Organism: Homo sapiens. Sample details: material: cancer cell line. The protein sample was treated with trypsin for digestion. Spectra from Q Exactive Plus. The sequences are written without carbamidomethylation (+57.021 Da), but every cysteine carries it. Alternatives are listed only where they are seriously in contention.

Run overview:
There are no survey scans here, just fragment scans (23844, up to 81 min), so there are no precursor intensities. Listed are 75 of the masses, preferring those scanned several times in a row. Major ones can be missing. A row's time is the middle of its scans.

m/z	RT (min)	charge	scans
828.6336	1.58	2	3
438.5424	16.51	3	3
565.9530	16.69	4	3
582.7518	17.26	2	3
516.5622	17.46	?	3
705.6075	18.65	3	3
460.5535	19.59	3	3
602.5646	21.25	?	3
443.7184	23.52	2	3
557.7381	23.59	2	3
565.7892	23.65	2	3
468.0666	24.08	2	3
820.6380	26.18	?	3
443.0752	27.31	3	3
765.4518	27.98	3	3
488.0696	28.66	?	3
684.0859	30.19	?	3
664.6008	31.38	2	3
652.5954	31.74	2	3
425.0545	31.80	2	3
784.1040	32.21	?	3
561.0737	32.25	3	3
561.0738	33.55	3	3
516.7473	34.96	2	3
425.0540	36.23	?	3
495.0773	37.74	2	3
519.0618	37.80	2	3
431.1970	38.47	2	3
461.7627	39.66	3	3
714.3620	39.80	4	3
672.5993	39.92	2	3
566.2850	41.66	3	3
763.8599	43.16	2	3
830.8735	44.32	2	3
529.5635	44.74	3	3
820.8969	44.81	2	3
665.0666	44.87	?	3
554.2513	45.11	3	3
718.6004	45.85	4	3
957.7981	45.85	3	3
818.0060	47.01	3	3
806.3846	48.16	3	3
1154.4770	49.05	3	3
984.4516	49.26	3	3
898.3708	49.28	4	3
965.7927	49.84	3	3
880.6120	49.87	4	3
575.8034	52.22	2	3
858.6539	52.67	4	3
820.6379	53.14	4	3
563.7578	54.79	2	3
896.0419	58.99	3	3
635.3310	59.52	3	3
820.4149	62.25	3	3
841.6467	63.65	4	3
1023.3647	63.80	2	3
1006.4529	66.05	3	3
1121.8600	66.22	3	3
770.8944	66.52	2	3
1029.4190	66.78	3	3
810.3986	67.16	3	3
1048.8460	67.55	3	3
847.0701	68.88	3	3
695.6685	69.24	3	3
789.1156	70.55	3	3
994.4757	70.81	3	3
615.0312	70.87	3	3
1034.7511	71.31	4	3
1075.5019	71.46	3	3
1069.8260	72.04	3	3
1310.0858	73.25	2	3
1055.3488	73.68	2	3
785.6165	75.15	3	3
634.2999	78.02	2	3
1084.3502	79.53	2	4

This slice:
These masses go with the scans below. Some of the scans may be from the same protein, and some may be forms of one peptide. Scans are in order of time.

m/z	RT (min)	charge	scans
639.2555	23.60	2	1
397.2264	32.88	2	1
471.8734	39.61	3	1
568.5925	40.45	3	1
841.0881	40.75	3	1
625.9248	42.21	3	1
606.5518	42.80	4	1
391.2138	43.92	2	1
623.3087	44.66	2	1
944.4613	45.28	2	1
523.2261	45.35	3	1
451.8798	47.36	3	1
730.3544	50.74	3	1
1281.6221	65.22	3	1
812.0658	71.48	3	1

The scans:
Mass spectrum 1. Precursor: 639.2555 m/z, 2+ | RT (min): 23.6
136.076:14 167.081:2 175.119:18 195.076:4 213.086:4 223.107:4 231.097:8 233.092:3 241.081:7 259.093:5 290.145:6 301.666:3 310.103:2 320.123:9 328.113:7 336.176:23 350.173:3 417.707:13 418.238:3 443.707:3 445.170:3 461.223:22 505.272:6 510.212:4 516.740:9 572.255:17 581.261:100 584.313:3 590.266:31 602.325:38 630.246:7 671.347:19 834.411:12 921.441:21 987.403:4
Top candidate: EESYS[+79.9663]PSKDR
Estimated confidence: secure, 99%
Matched peaks: 136.08 Y immonium; 175.12 y1; 231.10 a2; 241.08 b2-H2O; 259.09 b2; 290.15 y2; 301.67 y5²⁺; 328.11 b3-H2O; 336.18 y6-H3PO4²⁺; 417.71 y7-H3PO4²⁺; 418.24 y3; 461.22 y8-H3PO4²⁺; 505.27 y4; 510.21 y8²⁺; 584.31 y5-H2O; 590.27 prec-H3PO4²⁺; 602.33 y5; 630.25 prec-H2O²⁺; 671.35 y6-H3PO4; 834.41 y7-H3PO4; 921.44 y8-H3PO4

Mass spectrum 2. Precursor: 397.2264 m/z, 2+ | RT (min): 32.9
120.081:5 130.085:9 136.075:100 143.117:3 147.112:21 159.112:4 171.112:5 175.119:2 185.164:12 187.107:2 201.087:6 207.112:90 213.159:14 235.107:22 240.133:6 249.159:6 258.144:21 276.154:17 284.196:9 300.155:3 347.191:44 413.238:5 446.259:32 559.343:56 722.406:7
Top candidate: AYLVAEK
Estimated confidence: secure, 99%
Matched peaks: 130.09 y1-NH3; 136.08 Y immonium; 143.12 int VA-CO; 147.11 y1; 171.11 int VA; 185.16 int LV-CO; 201.09 int AE; 207.11 a2; 213.16 int LV; 235.11 b2; 258.14 y2-H2O; 276.15 y2; 284.20 int LVA; 300.16 int VAE; 347.19 y3; 413.24 int LVAE; 446.26 y4; 559.34 y5; 722.41 y6

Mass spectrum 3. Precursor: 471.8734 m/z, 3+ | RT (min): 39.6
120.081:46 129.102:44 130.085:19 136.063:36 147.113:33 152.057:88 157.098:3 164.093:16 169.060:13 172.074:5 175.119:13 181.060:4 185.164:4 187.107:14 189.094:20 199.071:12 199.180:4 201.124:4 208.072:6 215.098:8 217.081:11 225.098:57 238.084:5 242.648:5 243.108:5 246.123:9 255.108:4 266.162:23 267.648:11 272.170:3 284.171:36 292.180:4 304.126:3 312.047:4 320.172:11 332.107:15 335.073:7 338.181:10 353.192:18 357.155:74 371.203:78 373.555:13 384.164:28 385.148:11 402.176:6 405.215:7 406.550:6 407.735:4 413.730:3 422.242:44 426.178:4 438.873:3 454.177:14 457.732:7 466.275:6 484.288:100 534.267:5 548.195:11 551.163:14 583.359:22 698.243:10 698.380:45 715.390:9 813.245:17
Top candidate: QGS[+79.9663]FSEDVISHK
Estimated confidence: secure, 98%
Matched peaks: 120.08 F immonium; 129.10 y1-H2O; 130.09 y1-NH3; 147.11 y1; 169.06 b2-NH3; 199.07 int SE-H2O; 201.12 int IS; 217.08 int SE; 225.10 int SH; 242.65 y4²⁺; 255.11 b3-H3PO4; 266.16 y2-H2O; 284.17 y2; 292.18 y5²⁺; 320.17 int ISH-H2O; 332.11 int SED; 335.07 b3-H2O; 338.18 int ISH; 353.19 y3-H2O; 371.20 y3; 402.18 b4-H3PO4; 405.22 y7-H2O²⁺; 457.73 y8²⁺; 466.28 y4-H2O; 484.29 y4; 583.36 y5; 698.38 y6; 813.25 b7-H2O

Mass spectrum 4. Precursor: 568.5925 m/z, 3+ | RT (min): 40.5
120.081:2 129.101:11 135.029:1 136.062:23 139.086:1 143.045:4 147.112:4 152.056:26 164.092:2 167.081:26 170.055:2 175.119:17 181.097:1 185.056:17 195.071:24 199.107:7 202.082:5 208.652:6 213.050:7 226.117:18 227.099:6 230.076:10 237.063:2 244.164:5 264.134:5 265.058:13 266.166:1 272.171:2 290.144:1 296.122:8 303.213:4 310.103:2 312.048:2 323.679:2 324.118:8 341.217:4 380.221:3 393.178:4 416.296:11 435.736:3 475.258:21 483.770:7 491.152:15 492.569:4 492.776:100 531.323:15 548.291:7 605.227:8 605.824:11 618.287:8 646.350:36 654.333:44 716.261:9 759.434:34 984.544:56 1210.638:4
Top candidate: DNPS[+79.9663]PEPQLDDIKR
Estimated confidence: secure, 99%
Matched peaks: 175.12 y1; 202.08 a2; 208.65 y3²⁺; 213.05 b2-NH3; 226.12 int PQ; 230.08 b2; 237.06 int PS[+79.9663]-CO; 265.06 int PS[+79.9663]; 266.17 y4²⁺; 303.21 y2; 310.10 b3-NH3; 323.68 y5²⁺; 380.22 y6²⁺; 416.30 y3; 435.74 y7-NH3²⁺; 483.77 y8-H2O²⁺; 491.15 int PS[+79.9663]PE; 492.78 y8²⁺; 531.32 y4; 548.29 y9-H2O²⁺; 605.82 y10²⁺; 646.35 y5; 716.26 int PS[+79.9663]PEPQ; 759.43 y6; 984.54 y8; 1210.64 y10

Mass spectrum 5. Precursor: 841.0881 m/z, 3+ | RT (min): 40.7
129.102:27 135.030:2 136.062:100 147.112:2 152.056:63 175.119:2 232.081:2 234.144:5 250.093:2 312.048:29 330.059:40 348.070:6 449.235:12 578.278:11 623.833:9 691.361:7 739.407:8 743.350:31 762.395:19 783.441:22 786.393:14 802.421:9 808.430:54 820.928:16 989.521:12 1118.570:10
Top candidate: KTGPLSAQPS[+79.9663]VEKENLAIESQSK
Estimated confidence: probable, 90%
Matched peaks: 129.10 y1-H2O; 147.11 y1; 234.14 y2; 449.24 y4; 578.28 y5; 623.83 y11²⁺; 691.36 y6; 762.40 y7; 783.44 b8; 808.43 prec-H3PO4³⁺; 820.93 y15-H3PO4²⁺; 989.52 y9; 1118.57 y10

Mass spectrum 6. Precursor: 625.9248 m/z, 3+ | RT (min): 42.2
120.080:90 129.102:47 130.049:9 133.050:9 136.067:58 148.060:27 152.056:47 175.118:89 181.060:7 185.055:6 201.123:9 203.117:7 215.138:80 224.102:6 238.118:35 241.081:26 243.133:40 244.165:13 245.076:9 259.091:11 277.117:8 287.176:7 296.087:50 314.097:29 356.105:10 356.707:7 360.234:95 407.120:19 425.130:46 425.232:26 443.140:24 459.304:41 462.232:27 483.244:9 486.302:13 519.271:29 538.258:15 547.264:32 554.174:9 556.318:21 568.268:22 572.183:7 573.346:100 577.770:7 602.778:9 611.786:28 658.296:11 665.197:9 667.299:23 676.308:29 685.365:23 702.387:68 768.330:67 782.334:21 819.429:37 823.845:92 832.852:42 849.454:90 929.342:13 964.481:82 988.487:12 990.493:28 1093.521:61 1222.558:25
Top candidate: IES[+79.9663]DEEEDFENVGKVG
Estimated confidence: secure, 99%
Matched peaks: 120.08 F immonium; 215.14 a2; 243.13 b2; 287.18 y6²⁺; 425.23 y8²⁺; 459.30 y5; 538.26 y10-H2O²⁺; 547.26 y10²⁺; 556.32 y6-NH3; 573.35 y6; 602.78 y11-H2O²⁺; 611.79 y11²⁺; 667.30 y12-H2O²⁺; 676.31 y12²⁺; 685.37 y7-NH3; 702.39 y7; 768.33 y14-H3PO4²⁺; 832.85 y15-H3PO4²⁺; 849.45 y8; 929.34 b8-H3PO4; 964.48 y9; 1093.52 y10; 1222.56 y11

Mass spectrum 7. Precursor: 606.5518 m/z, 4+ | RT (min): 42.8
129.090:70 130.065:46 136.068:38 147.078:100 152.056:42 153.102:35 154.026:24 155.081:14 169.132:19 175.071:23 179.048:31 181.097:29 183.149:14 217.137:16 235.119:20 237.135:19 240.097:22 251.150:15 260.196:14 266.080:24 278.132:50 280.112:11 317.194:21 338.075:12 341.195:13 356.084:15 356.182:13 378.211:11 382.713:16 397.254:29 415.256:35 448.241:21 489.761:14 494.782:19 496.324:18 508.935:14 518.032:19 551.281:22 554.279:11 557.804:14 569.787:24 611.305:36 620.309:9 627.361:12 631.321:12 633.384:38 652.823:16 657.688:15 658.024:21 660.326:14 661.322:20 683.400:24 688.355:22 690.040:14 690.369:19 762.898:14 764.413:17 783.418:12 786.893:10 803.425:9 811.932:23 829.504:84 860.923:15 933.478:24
Top candidate: SST[+79.9663]PPLHVHVDENTPVHVHIK
Estimated confidence: favoured, 75%
Alternatives: S[+79.9663]STPPLHVHVDENTPVHVHIK (outside chance, 5%)
Matched peaks for the leading candidate: 147.08 a2; 175.07 b2; 260.20 y2; 317.19 y5²⁺; 338.08 b3-H2O; 356.08 b3; 397.25 y3; 415.26 y7²⁺; 496.32 y4; 508.94 y13³⁺; 633.38 y5; 657.69 y17³⁺; 658.02 y17³⁺ iso1; 683.40 int PLHVHV; 690.04 y18³⁺; 690.37 y18³⁺ iso1; 762.90 y13²⁺; 803.43 y14-H2O²⁺; 829.50 y7

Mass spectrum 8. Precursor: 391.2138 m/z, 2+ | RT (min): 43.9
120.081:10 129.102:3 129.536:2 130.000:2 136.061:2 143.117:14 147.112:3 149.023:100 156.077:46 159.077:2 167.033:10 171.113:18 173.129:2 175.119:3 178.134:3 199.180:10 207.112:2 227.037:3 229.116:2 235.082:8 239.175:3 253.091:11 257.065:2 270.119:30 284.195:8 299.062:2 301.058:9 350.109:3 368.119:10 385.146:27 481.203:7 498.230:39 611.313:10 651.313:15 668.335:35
Top candidate: LGLLDNH
Estimated confidence: secure, 99%
Matched peaks: 143.12 a2; 156.08 y1; 171.11 b2; 229.12 int LD; 253.09 y2-NH3; 270.12 y2; 284.20 b3; 368.12 y3-NH3; 385.15 y3; 481.20 y4-NH3; 498.23 y4; 611.31 y5; 651.31 y6-NH3; 668.34 y6

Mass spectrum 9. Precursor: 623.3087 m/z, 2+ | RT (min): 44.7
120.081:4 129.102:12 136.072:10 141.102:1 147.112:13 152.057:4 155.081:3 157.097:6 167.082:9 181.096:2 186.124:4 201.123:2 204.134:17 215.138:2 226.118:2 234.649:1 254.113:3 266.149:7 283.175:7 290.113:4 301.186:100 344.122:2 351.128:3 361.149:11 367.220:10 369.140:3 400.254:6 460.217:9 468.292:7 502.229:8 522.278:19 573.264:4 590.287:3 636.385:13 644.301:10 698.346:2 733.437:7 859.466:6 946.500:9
Top candidate: unassigned

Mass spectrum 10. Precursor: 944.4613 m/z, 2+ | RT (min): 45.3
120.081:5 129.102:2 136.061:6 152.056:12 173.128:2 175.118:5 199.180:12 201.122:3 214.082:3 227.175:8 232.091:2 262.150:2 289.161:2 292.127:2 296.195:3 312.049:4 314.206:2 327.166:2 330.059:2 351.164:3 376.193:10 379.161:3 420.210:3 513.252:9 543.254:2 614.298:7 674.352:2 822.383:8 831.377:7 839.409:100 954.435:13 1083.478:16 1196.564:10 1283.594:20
Top candidate: LLSSGFSLEDPQTHSNR
Estimated confidence: secure, 99%
Matched peaks: 120.08 F immonium; 173.13 int LS-CO; 175.12 y1; 199.18 a2; 201.12 int LS; 214.08 int SSG-H2O; 227.18 b2; 232.09 int SSG; 289.16 y2; 292.13 int SGF; 296.20 b3-H2O; 314.21 b3; 327.17 int PQT; 376.19 y3; 379.16 int SSGF; 513.25 y4; 614.30 y5; 674.35 b7-H2O; 822.38 y7-NH3; 831.38 y15²⁺; 839.41 y7; 954.44 y8; 1083.48 y9; 1196.56 y10; 1283.59 y11

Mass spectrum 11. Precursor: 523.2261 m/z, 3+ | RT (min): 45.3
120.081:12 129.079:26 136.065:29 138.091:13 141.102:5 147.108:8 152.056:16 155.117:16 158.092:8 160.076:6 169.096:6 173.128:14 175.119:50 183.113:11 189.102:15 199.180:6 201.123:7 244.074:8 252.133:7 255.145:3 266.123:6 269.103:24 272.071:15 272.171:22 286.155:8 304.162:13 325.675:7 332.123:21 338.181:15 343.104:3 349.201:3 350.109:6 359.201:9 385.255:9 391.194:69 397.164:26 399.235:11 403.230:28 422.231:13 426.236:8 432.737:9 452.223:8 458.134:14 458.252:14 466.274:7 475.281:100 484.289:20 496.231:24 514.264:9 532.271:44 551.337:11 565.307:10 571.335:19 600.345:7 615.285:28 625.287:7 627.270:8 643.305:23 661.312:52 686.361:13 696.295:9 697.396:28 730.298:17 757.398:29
Top candidate: MHQVMS[+79.9663]IEEVER
Estimated confidence: secure, 99%
Matched peaks: 158.09 y1-NH3; 175.12 y1; 269.10 b2; 304.16 y2; 397.16 b3; 403.23 y3; 496.23 b4; 514.26 y4-H2O; 532.27 y4; 627.27 b5; 643.31 y5-H2O; 661.31 y5; 696.30 b6-H3PO4

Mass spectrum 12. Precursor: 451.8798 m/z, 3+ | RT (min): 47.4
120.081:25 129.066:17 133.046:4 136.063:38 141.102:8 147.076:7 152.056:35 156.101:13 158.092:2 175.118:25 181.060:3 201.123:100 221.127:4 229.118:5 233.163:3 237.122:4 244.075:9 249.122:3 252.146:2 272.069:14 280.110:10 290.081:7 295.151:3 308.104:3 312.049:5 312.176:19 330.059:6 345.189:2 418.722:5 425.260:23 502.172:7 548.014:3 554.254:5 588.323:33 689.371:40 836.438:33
Top candidate: DIECFTYLHR
Estimated confidence: secure, 99%
Matched peaks: 120.08 F immonium; 158.09 y1-NH3; 175.12 y1; 201.12 a2; 221.13 int FT-CO; 229.12 b2; 249.12 int FT; 272.07 int EC-H2O; 280.11 int CF-CO; 290.08 int EC; 295.15 y2-NH3; 308.10 int CF; 312.18 y2; 345.19 y5²⁺; 418.72 y6²⁺; 425.26 y3; 554.25 y8-H2O²⁺; 588.32 y4; 689.37 y5; 836.44 y6

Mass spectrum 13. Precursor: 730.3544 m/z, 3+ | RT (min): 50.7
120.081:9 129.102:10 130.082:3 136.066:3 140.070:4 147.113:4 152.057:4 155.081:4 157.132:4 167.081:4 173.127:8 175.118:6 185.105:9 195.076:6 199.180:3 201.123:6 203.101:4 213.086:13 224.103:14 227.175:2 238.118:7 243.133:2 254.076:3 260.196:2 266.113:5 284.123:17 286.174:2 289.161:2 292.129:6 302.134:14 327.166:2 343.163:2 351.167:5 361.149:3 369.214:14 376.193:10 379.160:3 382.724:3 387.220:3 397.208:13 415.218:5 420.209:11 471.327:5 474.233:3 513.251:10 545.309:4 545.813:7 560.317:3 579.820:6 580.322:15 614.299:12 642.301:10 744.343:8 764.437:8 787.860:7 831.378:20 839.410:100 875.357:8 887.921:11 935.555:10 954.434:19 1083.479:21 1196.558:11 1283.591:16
Against scan 10, this peptide measures about 301.13 Da heavier. The peaks in common include scan 10's y4, y5, y7, y8, y9, y10, y11 and y15²⁺.
Top candidate: ETALLSSGFSLEDPQTHSNR
Estimated confidence: secure, 99%
Matched peaks: 120.08 F immonium; 173.13 int LS-CO; 175.12 y1; 199.18 int LL-CO; 201.12 int LS; 203.10 a2; 213.09 b2-H2O; 227.18 int LL; 243.13 int LE; 284.12 b3-H2O; 286.17 int TAL; 289.16 y2; 292.13 int SGF; 302.13 b3; 327.17 int PQT; 376.19 y3; 379.16 int SSGF; 387.22 a4; 397.21 b4-H2O; 415.22 b4; 420.21 y7²⁺; 513.25 y4; 614.30 y5; 642.30 y11²⁺; 744.34 y13²⁺; 787.86 y14²⁺; 831.38 y15²⁺; 839.41 y7; 887.92 y16²⁺; 954.43 y8; 1083.48 y9; 1196.56 y10; 1283.59 y11

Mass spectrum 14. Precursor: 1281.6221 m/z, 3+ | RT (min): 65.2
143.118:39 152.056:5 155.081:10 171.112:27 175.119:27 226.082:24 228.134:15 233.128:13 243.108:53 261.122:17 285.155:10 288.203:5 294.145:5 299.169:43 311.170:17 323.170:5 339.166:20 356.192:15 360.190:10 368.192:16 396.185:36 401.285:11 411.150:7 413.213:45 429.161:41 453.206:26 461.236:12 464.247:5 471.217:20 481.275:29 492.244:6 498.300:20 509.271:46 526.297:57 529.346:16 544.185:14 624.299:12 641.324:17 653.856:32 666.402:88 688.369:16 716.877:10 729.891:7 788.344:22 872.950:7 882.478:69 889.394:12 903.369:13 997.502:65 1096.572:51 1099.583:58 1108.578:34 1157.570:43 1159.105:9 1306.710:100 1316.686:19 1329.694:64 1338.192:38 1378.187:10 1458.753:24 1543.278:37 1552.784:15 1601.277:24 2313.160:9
Top candidate: GIQNIDPESDPYVTPGSVLGGTATS[+79.9663]PIVDTDHQLLR
Estimated confidence: probable, 85%
Matched peaks: 143.12 a2; 155.08 int PG; 171.11 b2; 175.12 y1; 228.13 int NI; 233.13 int PY-CO; 243.11 int QN; 261.12 int PY; 288.20 y2; 299.17 b3; 356.19 int IQN; 360.19 int PYV; 396.19 b4-NH3; 401.29 y3; 413.21 b4; 429.16 int DPES; 461.24 int PYVT; 471.22 int QNID; 498.30 a5; 509.27 b5-NH3; 526.30 b5; 529.35 y4; 624.30 b6-NH3; 641.32 b6; 653.86 y11²⁺; 666.40 y5; 688.37 y12-H3PO4²⁺; 882.48 y7; 997.50 y8; 1096.57 y9; 1108.58 y22-H3PO4²⁺; 1157.57 y22²⁺; 1159.11 y23-H3PO4²⁺; 1306.71 y11; 1552.78 y30-H3PO4²⁺

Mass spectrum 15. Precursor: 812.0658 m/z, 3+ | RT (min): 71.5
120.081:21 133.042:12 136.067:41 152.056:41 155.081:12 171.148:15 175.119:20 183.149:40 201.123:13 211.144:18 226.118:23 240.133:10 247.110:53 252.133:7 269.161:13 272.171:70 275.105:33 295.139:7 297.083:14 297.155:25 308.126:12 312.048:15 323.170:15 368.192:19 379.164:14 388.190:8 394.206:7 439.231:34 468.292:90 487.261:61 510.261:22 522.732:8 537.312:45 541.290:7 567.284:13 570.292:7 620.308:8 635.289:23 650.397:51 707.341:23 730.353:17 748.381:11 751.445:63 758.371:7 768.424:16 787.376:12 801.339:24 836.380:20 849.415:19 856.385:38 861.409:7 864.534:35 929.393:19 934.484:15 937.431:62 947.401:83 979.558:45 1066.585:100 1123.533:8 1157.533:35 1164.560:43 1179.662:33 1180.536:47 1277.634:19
Top candidate: GPAAAAAGYGCPLLSDLTLS[+79.9663]PVPR
Estimated confidence: secure, 99%
Matched peaks: 133.04 C(cam) immonium; 155.08 b2; 175.12 y1; 183.15 int PL-CO; 201.12 int LS; 211.14 int PL; 226.12 b3; 240.13 int PAA; 269.16 y5-H3PO4²⁺; 272.17 y2; 297.16 b4; 368.19 b5; 439.23 b6; 468.29 y4; 510.26 b7; 537.31 y5-H3PO4; 567.28 b8; 635.29 y5; 650.40 y6-H3PO4; 730.35 b9; 748.38 y6; 751.45 y7-H3PO4; 787.38 b10; 849.42 y7; 864.53 y8-H3PO4; 929.39 b11-H2O; 947.40 b11; 979.56 y9-H3PO4; 1066.59 y10-H3PO4; 1157.53 b13; 1164.56 y10; 1179.66 y11-H3PO4; 1277.63 y11

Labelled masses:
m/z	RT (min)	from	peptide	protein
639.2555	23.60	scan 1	EESYS[+79.9663]PSKDR	RSF1
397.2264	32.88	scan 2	AYLVAEK	HSP90AB1 (or a close relative)
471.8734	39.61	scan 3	QGS[+79.9663]FSEDVISHK	MACF1
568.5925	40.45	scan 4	DNPS[+79.9663]PEPQLDDIKR	EAF1
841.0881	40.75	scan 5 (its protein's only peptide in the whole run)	KTGPLSAQPS[+79.9663]VEKENLAIESQSK	CENPU (rests on one peptide)
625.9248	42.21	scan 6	IES[+79.9663]DEEEDFENVGKVG	RSF1
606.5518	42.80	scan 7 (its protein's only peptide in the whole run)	SST[+79.9663]PPLHVHVDENTPVHVHIK (uncertain)	ODF2, if the peptide is right (rests on one peptide)
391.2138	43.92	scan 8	LGLLDNH	LONP1
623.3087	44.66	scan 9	no label	-
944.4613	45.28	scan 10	LLSSGFSLEDPQTHSNR	HSP90AB1
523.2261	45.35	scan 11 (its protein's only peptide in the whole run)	MHQVMS[+79.9663]IEEVER	CHMP6 (rests on one peptide)
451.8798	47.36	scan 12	DIECFTYLHR	RUVBL1
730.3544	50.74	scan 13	ETALLSSGFSLEDPQTHSNR	HSP90AB1
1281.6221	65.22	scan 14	GIQNIDPESDPYVTPGSVLGGTATS[+79.9663]PIVDTDHQLLR	TNRC6B
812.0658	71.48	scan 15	GPAAAAAGYGCPLLSDLTLS[+79.9663]PVPR	AHDC1

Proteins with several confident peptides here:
- Scans 1 and 6: 2 peptides of Remodeling and spacing factor 1 (RSF1, Q96T23). These scans cover residues 469-478 and 1343-1358 of its 1441 residues.
- Scans 2, 10 and 13: 3 peptides of Heat shock protein HSP 90-beta (HSP90AB1, P08238). These scans cover residues 136-142 and 660-679 of its 724 residues. 1 of the peptides could also come from a close relative.